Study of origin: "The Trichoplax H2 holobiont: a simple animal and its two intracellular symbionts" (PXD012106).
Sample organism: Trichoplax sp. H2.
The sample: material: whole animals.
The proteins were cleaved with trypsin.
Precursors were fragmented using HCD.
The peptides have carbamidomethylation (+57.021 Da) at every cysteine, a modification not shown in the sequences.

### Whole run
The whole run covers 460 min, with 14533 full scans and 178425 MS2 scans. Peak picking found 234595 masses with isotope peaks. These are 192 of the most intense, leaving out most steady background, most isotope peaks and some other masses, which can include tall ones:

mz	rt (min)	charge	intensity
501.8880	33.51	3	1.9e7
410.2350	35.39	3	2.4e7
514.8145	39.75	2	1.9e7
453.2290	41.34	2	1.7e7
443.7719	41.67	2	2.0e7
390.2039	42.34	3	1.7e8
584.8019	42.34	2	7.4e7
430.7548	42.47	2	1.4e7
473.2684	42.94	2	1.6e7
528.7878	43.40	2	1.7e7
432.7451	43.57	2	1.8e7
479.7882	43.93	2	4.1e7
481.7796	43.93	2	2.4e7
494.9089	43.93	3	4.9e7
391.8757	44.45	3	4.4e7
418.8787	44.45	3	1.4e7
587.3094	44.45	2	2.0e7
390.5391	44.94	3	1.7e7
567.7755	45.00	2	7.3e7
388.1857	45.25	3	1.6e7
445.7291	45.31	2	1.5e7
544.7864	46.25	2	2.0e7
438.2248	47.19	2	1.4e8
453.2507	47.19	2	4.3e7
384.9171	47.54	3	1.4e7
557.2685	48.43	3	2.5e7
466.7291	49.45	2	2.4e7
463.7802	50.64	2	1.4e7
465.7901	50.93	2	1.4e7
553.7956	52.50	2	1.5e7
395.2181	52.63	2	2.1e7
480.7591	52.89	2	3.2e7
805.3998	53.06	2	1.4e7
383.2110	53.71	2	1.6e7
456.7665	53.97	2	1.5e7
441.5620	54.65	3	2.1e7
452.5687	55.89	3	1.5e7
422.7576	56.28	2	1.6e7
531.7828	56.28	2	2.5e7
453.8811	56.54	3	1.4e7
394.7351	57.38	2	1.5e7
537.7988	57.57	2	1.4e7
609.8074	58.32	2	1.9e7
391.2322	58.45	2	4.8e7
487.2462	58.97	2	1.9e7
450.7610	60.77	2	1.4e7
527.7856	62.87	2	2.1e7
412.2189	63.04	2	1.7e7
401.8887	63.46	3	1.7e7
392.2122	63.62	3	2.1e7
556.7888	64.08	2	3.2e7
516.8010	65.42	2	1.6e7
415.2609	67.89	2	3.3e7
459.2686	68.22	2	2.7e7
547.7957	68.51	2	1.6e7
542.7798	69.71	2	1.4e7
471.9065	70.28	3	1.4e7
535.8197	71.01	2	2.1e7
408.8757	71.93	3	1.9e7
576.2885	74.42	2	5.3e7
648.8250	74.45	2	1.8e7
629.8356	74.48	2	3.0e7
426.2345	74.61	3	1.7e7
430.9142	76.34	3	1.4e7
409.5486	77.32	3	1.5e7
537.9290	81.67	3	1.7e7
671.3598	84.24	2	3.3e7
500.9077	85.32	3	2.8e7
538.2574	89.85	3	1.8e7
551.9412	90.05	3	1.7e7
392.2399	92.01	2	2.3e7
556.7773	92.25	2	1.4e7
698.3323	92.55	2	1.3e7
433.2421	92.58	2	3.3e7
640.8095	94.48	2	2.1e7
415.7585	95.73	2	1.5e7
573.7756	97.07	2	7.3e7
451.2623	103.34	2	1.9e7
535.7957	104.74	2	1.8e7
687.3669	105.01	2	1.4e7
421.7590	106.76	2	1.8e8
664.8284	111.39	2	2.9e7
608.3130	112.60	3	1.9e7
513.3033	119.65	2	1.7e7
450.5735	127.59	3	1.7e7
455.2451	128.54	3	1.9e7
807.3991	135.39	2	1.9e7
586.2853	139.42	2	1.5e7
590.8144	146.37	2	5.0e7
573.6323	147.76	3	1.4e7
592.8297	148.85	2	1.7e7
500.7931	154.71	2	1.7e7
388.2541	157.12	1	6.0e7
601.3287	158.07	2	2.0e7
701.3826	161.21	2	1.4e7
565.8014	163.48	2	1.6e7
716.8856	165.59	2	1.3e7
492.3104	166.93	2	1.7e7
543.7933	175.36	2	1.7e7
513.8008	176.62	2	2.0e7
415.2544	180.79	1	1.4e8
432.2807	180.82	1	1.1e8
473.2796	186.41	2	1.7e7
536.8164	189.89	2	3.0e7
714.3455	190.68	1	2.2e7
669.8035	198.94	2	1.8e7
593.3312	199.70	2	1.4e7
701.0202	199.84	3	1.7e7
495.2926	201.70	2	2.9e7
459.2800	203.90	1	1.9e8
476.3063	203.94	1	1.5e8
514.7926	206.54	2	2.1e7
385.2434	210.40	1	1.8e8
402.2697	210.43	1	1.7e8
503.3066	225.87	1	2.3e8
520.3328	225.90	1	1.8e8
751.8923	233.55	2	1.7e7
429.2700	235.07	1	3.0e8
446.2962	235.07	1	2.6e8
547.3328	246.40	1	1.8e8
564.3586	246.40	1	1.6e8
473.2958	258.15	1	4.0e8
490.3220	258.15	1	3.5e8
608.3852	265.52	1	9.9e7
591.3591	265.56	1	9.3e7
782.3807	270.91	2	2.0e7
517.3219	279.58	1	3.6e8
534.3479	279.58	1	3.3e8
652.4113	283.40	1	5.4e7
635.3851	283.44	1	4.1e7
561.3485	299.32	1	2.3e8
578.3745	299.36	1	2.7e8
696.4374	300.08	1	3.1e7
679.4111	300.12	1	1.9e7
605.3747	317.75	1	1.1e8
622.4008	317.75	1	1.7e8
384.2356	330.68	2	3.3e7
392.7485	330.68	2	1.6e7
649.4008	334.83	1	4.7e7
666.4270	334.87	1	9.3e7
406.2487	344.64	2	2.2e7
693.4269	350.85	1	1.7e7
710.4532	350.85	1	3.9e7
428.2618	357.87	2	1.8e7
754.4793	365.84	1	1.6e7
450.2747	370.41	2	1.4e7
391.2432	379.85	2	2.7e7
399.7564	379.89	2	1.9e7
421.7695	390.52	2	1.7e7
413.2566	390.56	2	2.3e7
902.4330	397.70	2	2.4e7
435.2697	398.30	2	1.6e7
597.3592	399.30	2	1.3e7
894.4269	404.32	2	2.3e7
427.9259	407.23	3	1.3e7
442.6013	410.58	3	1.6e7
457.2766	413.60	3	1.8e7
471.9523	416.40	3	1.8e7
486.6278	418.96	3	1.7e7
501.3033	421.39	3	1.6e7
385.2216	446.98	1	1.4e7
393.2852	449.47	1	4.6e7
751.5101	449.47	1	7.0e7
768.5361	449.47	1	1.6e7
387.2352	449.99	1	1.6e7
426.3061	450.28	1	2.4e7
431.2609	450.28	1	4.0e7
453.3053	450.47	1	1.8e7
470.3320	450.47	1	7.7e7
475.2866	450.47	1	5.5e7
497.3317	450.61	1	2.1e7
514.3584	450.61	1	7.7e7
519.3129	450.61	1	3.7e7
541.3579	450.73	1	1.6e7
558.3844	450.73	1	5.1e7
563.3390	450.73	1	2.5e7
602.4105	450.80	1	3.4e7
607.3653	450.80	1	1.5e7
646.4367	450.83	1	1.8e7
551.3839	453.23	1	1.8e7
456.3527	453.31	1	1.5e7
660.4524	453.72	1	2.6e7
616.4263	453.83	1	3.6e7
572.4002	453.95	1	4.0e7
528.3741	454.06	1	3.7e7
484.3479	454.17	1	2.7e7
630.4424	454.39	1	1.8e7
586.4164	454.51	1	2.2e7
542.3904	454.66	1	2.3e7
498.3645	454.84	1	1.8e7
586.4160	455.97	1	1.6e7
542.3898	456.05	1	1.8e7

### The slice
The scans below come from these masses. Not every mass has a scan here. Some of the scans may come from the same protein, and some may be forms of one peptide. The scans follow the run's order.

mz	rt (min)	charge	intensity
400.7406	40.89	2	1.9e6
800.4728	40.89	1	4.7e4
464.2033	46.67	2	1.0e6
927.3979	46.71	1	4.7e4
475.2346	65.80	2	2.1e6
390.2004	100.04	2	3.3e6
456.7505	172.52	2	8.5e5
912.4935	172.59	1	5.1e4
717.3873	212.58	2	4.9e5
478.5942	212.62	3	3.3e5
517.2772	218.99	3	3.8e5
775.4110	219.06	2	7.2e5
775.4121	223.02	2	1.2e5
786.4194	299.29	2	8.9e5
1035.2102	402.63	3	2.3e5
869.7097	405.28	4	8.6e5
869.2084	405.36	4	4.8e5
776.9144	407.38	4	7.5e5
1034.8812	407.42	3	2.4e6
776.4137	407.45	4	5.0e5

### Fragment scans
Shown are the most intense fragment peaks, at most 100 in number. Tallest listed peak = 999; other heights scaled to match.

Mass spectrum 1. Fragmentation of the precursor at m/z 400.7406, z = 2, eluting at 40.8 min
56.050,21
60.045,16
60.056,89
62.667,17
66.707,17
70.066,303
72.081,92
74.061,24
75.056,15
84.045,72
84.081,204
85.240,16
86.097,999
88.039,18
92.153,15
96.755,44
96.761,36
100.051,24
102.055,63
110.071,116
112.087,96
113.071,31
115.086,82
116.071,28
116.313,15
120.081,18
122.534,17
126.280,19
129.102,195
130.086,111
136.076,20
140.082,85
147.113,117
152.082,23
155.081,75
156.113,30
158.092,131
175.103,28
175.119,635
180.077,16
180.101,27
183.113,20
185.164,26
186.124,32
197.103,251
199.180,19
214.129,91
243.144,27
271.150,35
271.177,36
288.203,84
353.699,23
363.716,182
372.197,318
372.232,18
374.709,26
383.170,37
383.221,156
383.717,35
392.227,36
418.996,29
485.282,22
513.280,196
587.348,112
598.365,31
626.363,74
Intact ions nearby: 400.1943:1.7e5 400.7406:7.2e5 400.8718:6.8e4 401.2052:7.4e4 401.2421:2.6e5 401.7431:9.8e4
Assignment: GRGEIIR [0.90]
Source protein: Uncharacterized protein (TRIADDRAFT_37628, B3RW70, Trichoplax adhaerens)
Assigned peaks: E-H2O immonium at 84.05, L/I immonium at 86.10, E immonium at 102.06, R-NH3 immonium at 112.09, y(1)-NH3 at 158.09, y(1) at 175.12, b(2)-NH3 at 197.10, b(2) at 214.13, b(3) at 271.15, y(2)-NH3 at 271.18, y(2) at 288.20, y(6)-NH3 2+ at 363.72, y(6) 2+ at 372.23, b(4)-NH3 at 383.17, precursor-NH3 2+ at 392.23, a(5) at 485.28, b(5) at 513.28, y(5) at 587.35, a(6) at 598.37, b(6) at 626.36

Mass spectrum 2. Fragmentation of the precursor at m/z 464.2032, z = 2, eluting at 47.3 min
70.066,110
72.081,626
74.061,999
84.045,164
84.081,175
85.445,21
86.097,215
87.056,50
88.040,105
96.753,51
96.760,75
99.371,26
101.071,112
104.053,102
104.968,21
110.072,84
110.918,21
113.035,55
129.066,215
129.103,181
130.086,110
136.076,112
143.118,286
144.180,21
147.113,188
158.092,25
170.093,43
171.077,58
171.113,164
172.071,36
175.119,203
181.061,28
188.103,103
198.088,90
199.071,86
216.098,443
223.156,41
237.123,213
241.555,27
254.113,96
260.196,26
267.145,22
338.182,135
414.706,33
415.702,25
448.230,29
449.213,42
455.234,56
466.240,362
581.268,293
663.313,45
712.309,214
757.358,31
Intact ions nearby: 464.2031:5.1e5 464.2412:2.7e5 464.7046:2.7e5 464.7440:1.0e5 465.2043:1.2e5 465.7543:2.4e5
Assignment: TNMDQYR [0.99]
Source protein: Uncharacterized protein (TRIADDRAFT_37628, B3RW70, Trichoplax adhaerens)
Assigned peaks: a(1) at 74.06, Q-NH3 immonium at 84.05, N immonium at 87.06, D immonium at 88.04, Q immonium at 101.07, M immonium at 104.05, Y immonium at 136.08, y(1)-NH3 at 158.09, y(1) at 175.12, a(2) at 188.10, b(2)-H2O at 198.09, b(2)-NH3 at 199.07, b(2) at 216.10, y(2) at 338.18, y(3)-H2O at 448.23, y(3)-NH3 at 449.21, y(3) at 466.24, y(4) at 581.27, y(5) at 712.31

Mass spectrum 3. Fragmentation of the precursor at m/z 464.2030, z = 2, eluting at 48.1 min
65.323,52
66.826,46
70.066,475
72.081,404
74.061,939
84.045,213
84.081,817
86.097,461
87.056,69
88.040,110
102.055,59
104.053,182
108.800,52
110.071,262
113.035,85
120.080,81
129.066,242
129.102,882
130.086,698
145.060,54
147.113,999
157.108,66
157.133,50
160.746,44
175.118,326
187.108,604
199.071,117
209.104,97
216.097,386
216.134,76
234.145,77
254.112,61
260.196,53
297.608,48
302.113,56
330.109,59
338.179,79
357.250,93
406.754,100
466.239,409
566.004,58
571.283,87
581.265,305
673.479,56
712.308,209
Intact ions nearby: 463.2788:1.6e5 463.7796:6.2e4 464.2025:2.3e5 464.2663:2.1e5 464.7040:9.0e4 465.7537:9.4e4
Same precursor as scan 2. Recurring here: scan 2's b(2), y(1), y(2), y(3), y(4) and y(5).
Assignment: TNMDQYR [0.99]
Source protein: Uncharacterized protein (TRIADDRAFT_37628, B3RW70, Trichoplax adhaerens)
Assigned peaks: a(1) at 74.06, Q-NH3 immonium at 84.05, N immonium at 87.06, D immonium at 88.04, M immonium at 104.05, y(1)-H2O at 157.11, y(1) at 175.12, b(2)-NH3 at 199.07, b(2) at 216.10, b(3)-NH3 at 330.11, y(2) at 338.18, y(3) at 466.24, y(4) at 581.27, y(5) at 712.31

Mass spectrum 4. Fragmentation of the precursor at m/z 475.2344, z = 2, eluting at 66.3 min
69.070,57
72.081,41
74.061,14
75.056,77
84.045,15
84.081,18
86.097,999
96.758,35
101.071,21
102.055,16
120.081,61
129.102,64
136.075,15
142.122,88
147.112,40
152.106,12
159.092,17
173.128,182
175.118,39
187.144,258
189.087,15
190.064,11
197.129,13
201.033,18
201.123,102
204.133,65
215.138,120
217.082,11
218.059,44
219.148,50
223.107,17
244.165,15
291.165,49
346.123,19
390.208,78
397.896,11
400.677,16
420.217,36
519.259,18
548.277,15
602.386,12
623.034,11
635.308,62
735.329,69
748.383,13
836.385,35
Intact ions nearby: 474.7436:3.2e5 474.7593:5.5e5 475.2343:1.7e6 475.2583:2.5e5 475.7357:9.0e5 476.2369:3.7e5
Assignment: ITSEEWGK [0.99]
Source protein: Uncharacterized protein (TRIADDRAFT_37628, B3RW70, Trichoplax adhaerens)
Assigned peaks: T immonium at 74.06, E-H2O immonium at 84.05, K-NH3 immonium at 84.08, L/I immonium at 86.10, E immonium at 102.06, y(1)-H2O at 129.10, y(1) at 147.11, W immonium at 159.09, a(2) at 187.14, internal-TS at 189.09, b(2)-H2O at 197.13, y(2) at 204.13, b(2) at 215.14, internal-SE at 217.08, internal-SEE at 346.12, y(3) at 390.21, y(4) at 519.26, y(6) at 735.33, y(7) at 836.39

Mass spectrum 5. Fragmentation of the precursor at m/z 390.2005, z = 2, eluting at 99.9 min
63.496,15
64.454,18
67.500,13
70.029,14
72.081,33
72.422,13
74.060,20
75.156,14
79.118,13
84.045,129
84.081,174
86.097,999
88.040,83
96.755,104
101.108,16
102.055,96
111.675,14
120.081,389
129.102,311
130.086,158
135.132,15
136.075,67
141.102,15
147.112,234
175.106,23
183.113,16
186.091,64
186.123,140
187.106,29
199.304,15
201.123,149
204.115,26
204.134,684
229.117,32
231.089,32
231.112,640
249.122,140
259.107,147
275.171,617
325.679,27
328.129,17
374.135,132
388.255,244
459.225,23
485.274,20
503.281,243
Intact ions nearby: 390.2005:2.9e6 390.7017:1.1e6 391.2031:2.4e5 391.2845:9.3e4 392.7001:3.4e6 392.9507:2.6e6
Assignment: EFDLAGK [0.98]
Source protein: Uncharacterized protein (TRIADDRAFT_37628, B3RW70, Trichoplax adhaerens)
Assigned peaks: E-H2O immonium at 84.05, K-NH3 immonium at 84.08, L/I immonium at 86.10, D immonium at 88.04, K immonium at 101.11, a(1) at 102.06, F immonium at 120.08, y(1)-H2O at 129.10, y(1)-NH3 at 130.09, y(1) at 147.11, y(2)-H2O at 186.12, y(2)-NH3 at 187.11, internal-DL-CO at 201.12, y(2) at 204.13, internal-DL at 229.12, a(2) at 249.12, b(2)-H2O at 259.11, y(3) at 275.17, y(6) 2+ at 325.68, b(3)-H2O at 374.14, y(4) at 388.26, y(5)-H2O at 485.27, y(5) at 503.28

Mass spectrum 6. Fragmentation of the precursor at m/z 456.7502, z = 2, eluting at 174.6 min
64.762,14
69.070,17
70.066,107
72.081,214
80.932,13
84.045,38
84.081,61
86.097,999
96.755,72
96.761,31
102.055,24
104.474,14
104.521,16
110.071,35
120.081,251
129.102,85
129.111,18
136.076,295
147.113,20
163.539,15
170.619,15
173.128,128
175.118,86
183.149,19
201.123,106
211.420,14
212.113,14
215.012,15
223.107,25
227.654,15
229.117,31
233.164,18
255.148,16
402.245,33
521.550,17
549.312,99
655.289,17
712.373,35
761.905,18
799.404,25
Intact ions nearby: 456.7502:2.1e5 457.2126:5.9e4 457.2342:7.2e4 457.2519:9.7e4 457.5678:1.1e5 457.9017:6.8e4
Assignment: LSYFNLR [0.98]
Source protein: Uncharacterized protein (TRIADDRAFT_37628, B3RW70, Trichoplax adhaerens)
Assigned peaks: L/I immonium at 86.10, F immonium at 120.08, Y immonium at 136.08, a(2) at 173.13, y(1) at 175.12, b(2) at 201.12, y(3) at 402.25, y(4) at 549.31, y(5) at 712.37, y(6) at 799.40

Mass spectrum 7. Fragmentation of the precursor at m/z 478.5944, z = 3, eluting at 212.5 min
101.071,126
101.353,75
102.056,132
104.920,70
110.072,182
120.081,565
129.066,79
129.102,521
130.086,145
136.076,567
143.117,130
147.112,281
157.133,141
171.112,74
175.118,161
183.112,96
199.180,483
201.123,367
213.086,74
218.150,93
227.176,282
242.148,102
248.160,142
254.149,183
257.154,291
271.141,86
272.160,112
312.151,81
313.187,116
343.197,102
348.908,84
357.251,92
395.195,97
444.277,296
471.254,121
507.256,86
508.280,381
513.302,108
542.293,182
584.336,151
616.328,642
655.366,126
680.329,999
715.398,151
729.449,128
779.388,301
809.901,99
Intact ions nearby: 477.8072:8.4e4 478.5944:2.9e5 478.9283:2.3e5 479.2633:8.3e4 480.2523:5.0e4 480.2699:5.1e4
Assignment: ISAIQAAVGDLM[Oxidation]TK [0.99]
Source protein: Uncharacterized protein (TRIADDRAFT_37628, B3RW70, Trichoplax adhaerens)
Assigned peaks: Q immonium at 101.07, y(1)-H2O at 129.10, y(1)-NH3 at 130.09, y(1) at 147.11, b(2)-H2O at 183.11, b(2) at 201.12, internal-AAV at 242.15, y(2) at 248.16, b(3)-H2O at 254.15, internal-QAA at 271.14, b(3) at 272.16, y(5) 2+ at 312.15, internal-AIQ at 313.19, y(3) at 395.20, y(4)-CH4SO at 444.28, y(4) at 508.28, b(5) at 513.30, b(6) at 584.34, y(6)-CH4SO at 616.33, b(7) at 655.37, y(6) at 680.33, y(7)-CH4SO at 715.40, y(7) at 779.39

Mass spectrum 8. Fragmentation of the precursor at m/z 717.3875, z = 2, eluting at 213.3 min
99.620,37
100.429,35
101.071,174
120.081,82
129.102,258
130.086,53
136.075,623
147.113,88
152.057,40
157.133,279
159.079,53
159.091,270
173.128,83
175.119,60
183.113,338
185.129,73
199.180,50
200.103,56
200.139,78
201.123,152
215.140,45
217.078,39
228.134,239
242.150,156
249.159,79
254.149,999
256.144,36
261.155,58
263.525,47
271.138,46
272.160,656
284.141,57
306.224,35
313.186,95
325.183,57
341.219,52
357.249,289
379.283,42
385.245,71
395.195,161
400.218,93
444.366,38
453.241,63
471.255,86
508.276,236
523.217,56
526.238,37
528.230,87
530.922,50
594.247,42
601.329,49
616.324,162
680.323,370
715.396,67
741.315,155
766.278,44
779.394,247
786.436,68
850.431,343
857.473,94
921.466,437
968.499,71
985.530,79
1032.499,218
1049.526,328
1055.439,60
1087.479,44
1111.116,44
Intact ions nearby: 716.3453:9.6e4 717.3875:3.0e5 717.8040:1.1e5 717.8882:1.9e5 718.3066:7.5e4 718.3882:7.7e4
The same neutral mass as scan 7, in a different charge state. The peaks in common include scan 7's b(2), b(3), y(1), y(3), y(4), y(6) and y(7).
Assignment: ISAIQAAVGDLM[Oxidation]TK [0.99]
Source protein: Uncharacterized protein (TRIADDRAFT_37628, B3RW70, Trichoplax adhaerens)
Assigned peaks: Q immonium at 101.07, y(1)-H2O at 129.10, y(1)-NH3 at 130.09, y(1) at 147.11, internal-AI-CO at 157.13, a(2) at 173.13, b(2)-H2O at 183.11, internal-AI at 185.13, internal-QA at 200.10, b(2) at 201.12, internal-AVG at 228.13, internal-IQ at 242.15, b(3)-H2O at 254.15, internal-QAA at 271.14, b(3) at 272.16, internal-AIQ at 313.19, a(4) at 357.25, b(4) at 385.25, y(3) at 395.20, internal-SAIQ at 400.22, y(4) at 508.28, y(6)-CH4SO at 616.32, y(6) at 680.32, y(7)-CH4SO at 715.40, y(7) at 779.39, y(8)-CH4SO at 786.44, y(8) at 850.43, y(9)-CH4SO at 857.47, y(9) at 921.47, y(10)-CH4SO at 985.53, y(10)-NH3 at 1032.50, y(10) at 1049.53

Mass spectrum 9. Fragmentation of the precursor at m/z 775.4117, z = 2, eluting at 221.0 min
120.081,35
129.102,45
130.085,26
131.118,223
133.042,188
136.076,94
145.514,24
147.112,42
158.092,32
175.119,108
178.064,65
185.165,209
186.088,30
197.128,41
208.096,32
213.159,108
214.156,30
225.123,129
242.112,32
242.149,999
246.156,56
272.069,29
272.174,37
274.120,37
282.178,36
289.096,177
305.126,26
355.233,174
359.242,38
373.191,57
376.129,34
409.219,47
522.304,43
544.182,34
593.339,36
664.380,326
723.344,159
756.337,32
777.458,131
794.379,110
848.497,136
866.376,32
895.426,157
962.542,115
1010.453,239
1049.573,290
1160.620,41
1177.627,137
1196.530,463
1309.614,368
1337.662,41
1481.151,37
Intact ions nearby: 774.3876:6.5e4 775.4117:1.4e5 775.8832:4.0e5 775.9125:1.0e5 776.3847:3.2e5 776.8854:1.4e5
Assignment: VLCQSNAIAAYLAR [0.99]
Source protein: Uncharacterized protein (TRIADDRAFT_37628, B3RW70, Trichoplax adhaerens)
Assigned peaks: C(cam) immonium at 133.04, Y immonium at 136.08, y(1)-NH3 at 158.09, y(1) at 175.12, a(2) at 185.17, b(2) at 213.16, y(2) at 246.16, y(3) at 359.24, b(3) at 373.19, internal-CQS at 376.13, y(4) at 522.30, y(5) at 593.34, y(6) at 664.38, b(7)-NH3 at 756.34, y(7) at 777.46, y(8) at 848.50, y(9) at 962.54, y(10) at 1049.57, y(11) at 1177.63, y(12) at 1337.66
Likely also present: LQIWDTAGQESFR [z=2] - b(2) at 242.15, b(3) at 355.23, y(3) at 409.22, y(6) at 723.34, y(7) at 794.38, y(8) at 895.43, y(9) at 1010.45, y(10) at 1196.53, y(11) at 1309.61

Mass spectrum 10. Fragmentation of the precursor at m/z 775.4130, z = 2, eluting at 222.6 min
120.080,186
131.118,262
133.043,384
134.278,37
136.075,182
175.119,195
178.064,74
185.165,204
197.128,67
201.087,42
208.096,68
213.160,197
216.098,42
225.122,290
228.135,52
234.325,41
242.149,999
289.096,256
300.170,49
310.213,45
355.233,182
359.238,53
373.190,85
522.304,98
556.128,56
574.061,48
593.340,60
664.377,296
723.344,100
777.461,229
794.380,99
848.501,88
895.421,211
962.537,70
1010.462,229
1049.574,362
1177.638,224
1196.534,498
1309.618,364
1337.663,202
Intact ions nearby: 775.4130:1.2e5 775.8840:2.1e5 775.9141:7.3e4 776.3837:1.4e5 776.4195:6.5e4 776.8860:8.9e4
The same precursor as scan 9, but 2 min later. The peaks in common include scan 9's y(5), y(6), y(7), y(8), y(9), y(10), y(11) and y(12).
Assignment: VLCQSNAIAAYLAR [0.99]
Source protein: Uncharacterized protein (TRIADDRAFT_37628, B3RW70, Trichoplax adhaerens)
Assigned peaks: C(cam) immonium at 133.04, Y immonium at 136.08, y(1) at 175.12, a(2) at 185.17, b(2) at 213.16, y(3) at 359.24, b(3) at 373.19, y(4) at 522.30, y(5) at 593.34, y(6) at 664.38, y(7) at 777.46, y(8) at 848.50, y(9) at 962.54, y(10) at 1049.57, y(11) at 1177.64, y(12) at 1337.66
Likely also present: LQIWDTAGQESFR [z=2] - b(2) at 242.15, b(3) at 355.23, y(6) at 723.34, y(7) at 794.38, y(8) at 895.42, y(10) at 1196.53, y(11) at 1309.62

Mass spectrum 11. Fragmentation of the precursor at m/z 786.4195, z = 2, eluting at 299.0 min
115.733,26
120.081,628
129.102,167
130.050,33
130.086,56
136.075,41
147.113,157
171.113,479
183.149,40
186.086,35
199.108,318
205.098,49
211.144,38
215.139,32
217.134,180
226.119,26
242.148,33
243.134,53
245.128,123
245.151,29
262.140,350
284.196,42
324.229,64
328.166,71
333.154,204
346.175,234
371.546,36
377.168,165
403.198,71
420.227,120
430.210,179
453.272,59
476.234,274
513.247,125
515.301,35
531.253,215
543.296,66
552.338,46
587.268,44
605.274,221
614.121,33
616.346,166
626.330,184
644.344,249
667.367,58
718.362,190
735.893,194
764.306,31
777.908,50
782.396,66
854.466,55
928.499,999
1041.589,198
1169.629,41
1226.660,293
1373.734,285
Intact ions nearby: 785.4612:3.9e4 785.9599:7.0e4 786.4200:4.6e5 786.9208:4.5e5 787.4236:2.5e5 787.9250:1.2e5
Assignment: TPFGQLPILEVDDK [0.99]
Source protein: Uncharacterized protein (TRIADDRAFT_37628, B3RW70, Trichoplax adhaerens)
Assigned peaks: F immonium at 120.08, y(1)-H2O at 129.10, y(1)-NH3 at 130.09, y(1) at 147.11, a(2) at 171.11, internal-LP-CO at 183.15, internal-GQ at 186.09, b(2) at 199.11, internal-FG at 205.10, internal-LP at 211.14, internal-LE-CO at 215.14, internal-PF-CO at 217.13, internal-QL at 242.15, internal-LE at 243.13, internal-PF at 245.13, y(2) at 262.14, internal-LPI at 324.23, b(3)-H2O at 328.17, internal-FGQ at 333.15, b(3) at 346.18, y(3) at 377.17, b(4) at 403.20, internal-PFGQ at 430.21, internal-PILE at 453.27, y(4) at 476.23, b(5)-H2O at 513.25, b(5) at 531.25, internal-PFGQL at 543.30, internal-PILEV at 552.34, y(5)-H2O at 587.27, y(5) at 605.27, a(6) at 616.35, b(6)-H2O at 626.33, b(6) at 644.34, internal-PILEVD at 667.37, y(6) at 718.36, y(13) 2+ at 735.89, precursor-NH3 2+ at 777.91, b(8) at 854.47, y(8) at 928.50, y(9) at 1041.59, y(10) at 1169.63, y(11) at 1226.66, y(12) at 1373.73

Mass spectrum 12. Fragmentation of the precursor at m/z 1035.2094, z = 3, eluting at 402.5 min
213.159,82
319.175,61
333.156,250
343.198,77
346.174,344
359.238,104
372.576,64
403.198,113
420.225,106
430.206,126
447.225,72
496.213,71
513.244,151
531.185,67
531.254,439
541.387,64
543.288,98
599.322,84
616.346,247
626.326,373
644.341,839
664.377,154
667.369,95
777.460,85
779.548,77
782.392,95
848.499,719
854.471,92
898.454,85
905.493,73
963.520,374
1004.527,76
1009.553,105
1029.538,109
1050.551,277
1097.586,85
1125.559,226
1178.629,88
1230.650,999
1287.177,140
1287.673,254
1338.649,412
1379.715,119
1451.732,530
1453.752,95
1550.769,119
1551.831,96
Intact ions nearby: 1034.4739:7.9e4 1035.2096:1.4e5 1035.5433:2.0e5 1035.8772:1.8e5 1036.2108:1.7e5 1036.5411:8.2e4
Relative to scan 11, the neutral mass is about 1531.78 Da heavier. Recurring here: scan 11's b(3), b(4), b(5), b(6) and b(8).
Assignment: TPFGQLPILEVDDKVLCQSN[Deamidated]AIAAYLAR [0.99]
Source protein: Uncharacterized protein (TRIADDRAFT_37628, B3RW70, Trichoplax adhaerens)
Assigned peaks: internal-VL at 213.16, internal-FGQ at 333.16, internal-DKV at 343.20, b(3) at 346.17, y(3) at 359.24, b(4) at 403.20, internal-PFGQ at 430.21, b(5)-H2O at 513.24, b(5) at 531.25, internal-PFGQL at 543.29, a(6) at 616.35, b(6)-H2O at 626.33, b(6) at 644.34, y(6) at 664.38, y(7) at 777.46, y(8) at 848.50, b(8) at 854.47, y(9) at 963.52, y(18) 2+ at 1004.53, precursor-NH3 3+ at 1029.54, y(10) at 1050.55, y(20) 2+ at 1125.56, y(11) at 1178.63, y(22) 2+ at 1230.65, y(23) 2+ at 1287.18, y(23) 2+ isotope at 1287.67, y(12) at 1338.65, y(25) 2+ at 1379.72, y(13) at 1451.73, y(14) at 1550.77

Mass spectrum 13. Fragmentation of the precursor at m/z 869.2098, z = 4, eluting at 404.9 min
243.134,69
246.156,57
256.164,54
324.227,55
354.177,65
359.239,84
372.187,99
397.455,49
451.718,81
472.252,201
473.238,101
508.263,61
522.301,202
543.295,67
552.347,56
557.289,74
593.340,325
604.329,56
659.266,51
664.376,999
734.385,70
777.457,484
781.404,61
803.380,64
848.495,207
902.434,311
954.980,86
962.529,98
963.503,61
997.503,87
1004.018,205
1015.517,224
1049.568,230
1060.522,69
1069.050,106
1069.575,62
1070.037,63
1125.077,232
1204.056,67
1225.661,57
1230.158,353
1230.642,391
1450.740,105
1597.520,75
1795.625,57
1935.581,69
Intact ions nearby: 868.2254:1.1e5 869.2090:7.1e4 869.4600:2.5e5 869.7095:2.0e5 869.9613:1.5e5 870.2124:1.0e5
Against scan 10, the neutral mass is about 1924.00 Da heavier. Shared peaks include that scan's y(3), y(4), y(5), y(6), y(7), y(8), y(9) and y(10).
Assignment: ADGKTPFGQLPILEVDDKVLCQSNAIAAYLAR [0.99]
Source protein: Uncharacterized protein (TRIADDRAFT_37628, B3RW70, Trichoplax adhaerens)
Assigned peaks: internal-LE at 243.13, y(2) at 246.16, internal-AIA at 256.16, internal-LPI at 324.23, b(4)-H2O at 354.18, y(3) at 359.24, b(4) at 372.19, b(9) 2+ at 451.72, b(5) at 473.24, b(10) 2+ at 508.26, y(4) at 522.30, internal-PFGQL at 543.30, y(5) at 593.34, b(12)-H2O 2+ at 604.33, y(6) at 664.38, b(14) 2+ at 734.39, y(7) at 777.46, y(8) at 848.50, b(9) at 902.43, y(9) at 962.53, b(10)-H2O at 997.50, y(18) 2+ at 1004.02, b(10) at 1015.52, y(10) at 1049.57, y(20) 2+ at 1125.08, b(12) at 1225.66, y(22) 2+ at 1230.16, y(13) at 1450.74

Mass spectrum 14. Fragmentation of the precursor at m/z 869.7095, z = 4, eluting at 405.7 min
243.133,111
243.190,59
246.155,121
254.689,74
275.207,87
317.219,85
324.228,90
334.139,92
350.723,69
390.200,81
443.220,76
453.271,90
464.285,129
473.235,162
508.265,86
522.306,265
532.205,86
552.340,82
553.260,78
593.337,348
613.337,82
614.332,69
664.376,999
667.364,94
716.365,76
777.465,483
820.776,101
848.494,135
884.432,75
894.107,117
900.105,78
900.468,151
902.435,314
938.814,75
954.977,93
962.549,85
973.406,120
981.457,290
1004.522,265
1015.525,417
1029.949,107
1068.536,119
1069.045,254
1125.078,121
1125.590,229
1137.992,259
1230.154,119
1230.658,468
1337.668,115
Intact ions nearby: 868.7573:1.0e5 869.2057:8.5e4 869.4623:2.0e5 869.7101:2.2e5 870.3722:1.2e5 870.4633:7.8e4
Assignment: ADGKTPFGQLPILEVDDKVLCQSNAIAAYLAR isolated at M+2 [0.90]
Source protein: Uncharacterized protein (TRIADDRAFT_37628, B3RW70, Trichoplax adhaerens)
Assigned peaks: internal-LE at 243.13, y(2) at 246.16, internal-LPI at 324.23, internal-PILE at 453.27, b(5) at 473.24, b(10) 2+ at 508.27, y(4) at 522.31, internal-PILEV at 552.34, b(6)-NH3 at 553.26, y(5) at 593.34, b(12) 2+ at 613.34, y(6) at 664.38, internal-PILEVD at 667.36, y(7) at 777.47, y(8) at 848.49, b(9)-H2O at 884.43, b(9) at 902.44, y(9) at 962.55, b(10) at 1015.53, y(19) 2+ at 1068.54, y(19) 2+ isotope at 1069.05, y(20) 2+ at 1125.08, y(22) 2+ at 1230.15, y(22) 2+ isotope at 1230.66, y(12) at 1337.67

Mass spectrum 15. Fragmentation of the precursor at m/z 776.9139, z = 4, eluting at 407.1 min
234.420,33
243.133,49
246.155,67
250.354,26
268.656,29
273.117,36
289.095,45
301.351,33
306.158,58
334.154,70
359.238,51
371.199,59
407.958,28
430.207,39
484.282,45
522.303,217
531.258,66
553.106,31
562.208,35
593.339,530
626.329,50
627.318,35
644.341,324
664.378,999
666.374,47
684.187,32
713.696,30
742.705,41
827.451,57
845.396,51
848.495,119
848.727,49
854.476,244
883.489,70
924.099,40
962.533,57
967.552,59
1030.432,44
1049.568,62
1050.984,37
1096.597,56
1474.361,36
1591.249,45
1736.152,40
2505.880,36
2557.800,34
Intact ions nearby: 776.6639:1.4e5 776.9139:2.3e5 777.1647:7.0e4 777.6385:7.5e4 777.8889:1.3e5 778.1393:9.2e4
Assignment: TPFGQLPILEVDDKVLCQSNAIAAYLAR isolated at M+2 [0.98]
Source protein: Uncharacterized protein (TRIADDRAFT_37628, B3RW70, Trichoplax adhaerens)
Assigned peaks: internal-LE at 243.13, y(2) at 246.16, internal-SNA at 273.12, internal-CQ at 289.10, y(3) at 359.24, internal-PFGQ at 430.21, y(4) at 522.30, b(5) at 531.26, y(5) at 593.34, b(6)-H2O at 626.33, b(6)-NH3 at 627.32, b(6) at 644.34, y(6) at 664.38, y(8) at 848.50, b(8) at 854.48, b(16) 2+ at 883.49, y(9) at 962.53, b(9) at 967.55, y(10) at 1049.57, b(10) at 1096.60

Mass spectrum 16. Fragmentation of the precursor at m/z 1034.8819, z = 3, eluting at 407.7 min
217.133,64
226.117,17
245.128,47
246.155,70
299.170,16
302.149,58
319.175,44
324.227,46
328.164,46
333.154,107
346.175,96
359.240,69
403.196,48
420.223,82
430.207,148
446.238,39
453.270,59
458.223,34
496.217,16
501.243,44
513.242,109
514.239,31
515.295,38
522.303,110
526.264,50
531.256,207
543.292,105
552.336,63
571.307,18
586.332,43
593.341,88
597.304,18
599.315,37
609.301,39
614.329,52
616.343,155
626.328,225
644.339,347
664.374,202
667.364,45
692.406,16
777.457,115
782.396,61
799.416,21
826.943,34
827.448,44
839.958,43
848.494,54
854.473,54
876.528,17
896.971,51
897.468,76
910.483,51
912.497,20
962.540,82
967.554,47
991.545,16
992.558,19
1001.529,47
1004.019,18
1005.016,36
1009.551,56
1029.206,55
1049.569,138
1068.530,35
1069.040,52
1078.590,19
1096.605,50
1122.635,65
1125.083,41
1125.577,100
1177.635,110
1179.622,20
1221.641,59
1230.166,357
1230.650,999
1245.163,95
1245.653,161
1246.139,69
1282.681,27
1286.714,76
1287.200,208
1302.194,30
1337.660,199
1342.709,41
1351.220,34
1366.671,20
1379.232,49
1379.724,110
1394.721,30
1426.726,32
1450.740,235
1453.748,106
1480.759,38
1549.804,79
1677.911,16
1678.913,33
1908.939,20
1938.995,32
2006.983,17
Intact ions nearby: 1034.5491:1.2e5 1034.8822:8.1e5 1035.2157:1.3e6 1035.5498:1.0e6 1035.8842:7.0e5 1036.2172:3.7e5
Against scan 12, this peptide measures about 0.98 Da lighter. Shared peaks include scan 12's b(4), b(5), b(6), b(8), y(3), y(6), y(7) and y(8). Moved by the same mass: scan 12's y(9) to 962.54, y(10) to 1049.57, y(11) to 1177.64, y(12) to 1337.66, y(13) to 1450.74.
Assignment: TPFGQLPILEVDDKVLCQSNAIAAYLAR [0.99]
Source protein: Uncharacterized protein (TRIADDRAFT_37628, B3RW70, Trichoplax adhaerens)
Assigned peaks: internal-PF-CO at 217.13, internal-PF at 245.13, y(2) at 246.16, internal-GQL at 299.17, internal-PFG at 302.15, internal-LPI at 324.23, b(3)-H2O at 328.16, internal-FGQ at 333.15, b(3) at 346.18, y(3) at 359.24, b(4) at 403.20, internal-PFGQ at 430.21, internal-FGQL at 446.24, internal-PILE at 453.27, internal-VDDK at 458.22, b(5)-H2O at 513.24, y(4) at 522.30, b(5) at 531.26, internal-PFGQL at 543.29, internal-PILEV at 552.34, y(5) at 593.34, a(6) at 616.34, b(6)-H2O at 626.33, b(6) at 644.34, y(6) at 664.37, internal-PILEVD at 667.36, y(7) at 777.46, b(15) 2+ at 826.94, b(15) 2+ isotope at 827.45, y(8) at 848.49, b(8) at 854.47, y(16) 2+ at 896.97, y(16) 2+ isotope at 897.47, y(9) at 962.54, b(9) at 967.55, y(18) 2+ at 1004.02, precursor-NH3 3+ at 1029.21, y(10) at 1049.57, y(19) 2+ at 1068.53, y(19) 2+ isotope at 1069.04, b(10)-H2O at 1078.59, b(10) at 1096.61, y(20) 2+ at 1125.08, y(20) 2+ isotope at 1125.58, y(11) at 1177.64, y(22)-NH3 2+ at 1221.64, y(22) 2+ at 1230.17, y(12) at 1337.66, y(25) 2+ at 1379.23, y(25) 2+ isotope at 1379.72, y(13) at 1450.74, y(14) at 1549.80, y(15) at 1677.91

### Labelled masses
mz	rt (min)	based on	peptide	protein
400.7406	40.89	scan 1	GRGEIIR	Uncharacterized protein (B3RW70)
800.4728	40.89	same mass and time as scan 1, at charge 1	GRGEIIR	Uncharacterized protein (B3RW70)
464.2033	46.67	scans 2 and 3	TNMDQYR	Uncharacterized protein (B3RW70)
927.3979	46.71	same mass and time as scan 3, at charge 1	TNMDQYR	Uncharacterized protein (B3RW70)
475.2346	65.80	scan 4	ITSEEWGK	Uncharacterized protein (B3RW70)
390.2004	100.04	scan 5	EFDLAGK	Uncharacterized protein (B3RW70)
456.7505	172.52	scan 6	LSYFNLR	Uncharacterized protein (B3RW70)
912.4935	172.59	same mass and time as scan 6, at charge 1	LSYFNLR	Uncharacterized protein (B3RW70)
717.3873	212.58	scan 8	ISAIQAAVGDLM[Oxidation]TK	Uncharacterized protein (B3RW70)
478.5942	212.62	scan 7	ISAIQAAVGDLM[Oxidation]TK	Uncharacterized protein (B3RW70)
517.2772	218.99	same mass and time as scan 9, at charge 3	VLCQSNAIAAYLAR	Uncharacterized protein (B3RW70)
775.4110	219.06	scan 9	VLCQSNAIAAYLAR	Uncharacterized protein (B3RW70)
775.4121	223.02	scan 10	VLCQSNAIAAYLAR	Uncharacterized protein (B3RW70)
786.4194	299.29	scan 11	TPFGQLPILEVDDK	Uncharacterized protein (B3RW70)
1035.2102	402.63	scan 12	TPFGQLPILEVDDKVLCQSN[Deamidated]AIAAYLAR	Uncharacterized protein (B3RW70)
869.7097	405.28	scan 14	ADGKTPFGQLPILEVDDKVLCQSNAIAAYLAR isolated at M+2	Uncharacterized protein (B3RW70)
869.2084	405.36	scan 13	ADGKTPFGQLPILEVDDKVLCQSNAIAAYLAR	Uncharacterized protein (B3RW70)
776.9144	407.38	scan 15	TPFGQLPILEVDDKVLCQSNAIAAYLAR isolated at M+2	Uncharacterized protein (B3RW70)
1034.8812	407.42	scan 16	TPFGQLPILEVDDKVLCQSNAIAAYLAR	Uncharacterized protein (B3RW70)
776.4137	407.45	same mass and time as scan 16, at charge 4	TPFGQLPILEVDDKVLCQSNAIAAYLAR	Uncharacterized protein (B3RW70)

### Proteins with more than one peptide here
- Scans 1, 2, 3, 4, 5, 6, 7, 8, 9, 10, 11, 12, 13, 14, 15 and 16: 10 peptides of Uncharacterized protein (TRIADDRAFT_37628, B3RW70, Trichoplax adhaerens). These scans cover residues 6-19, 34-41 and 44-103 of its 205 residues.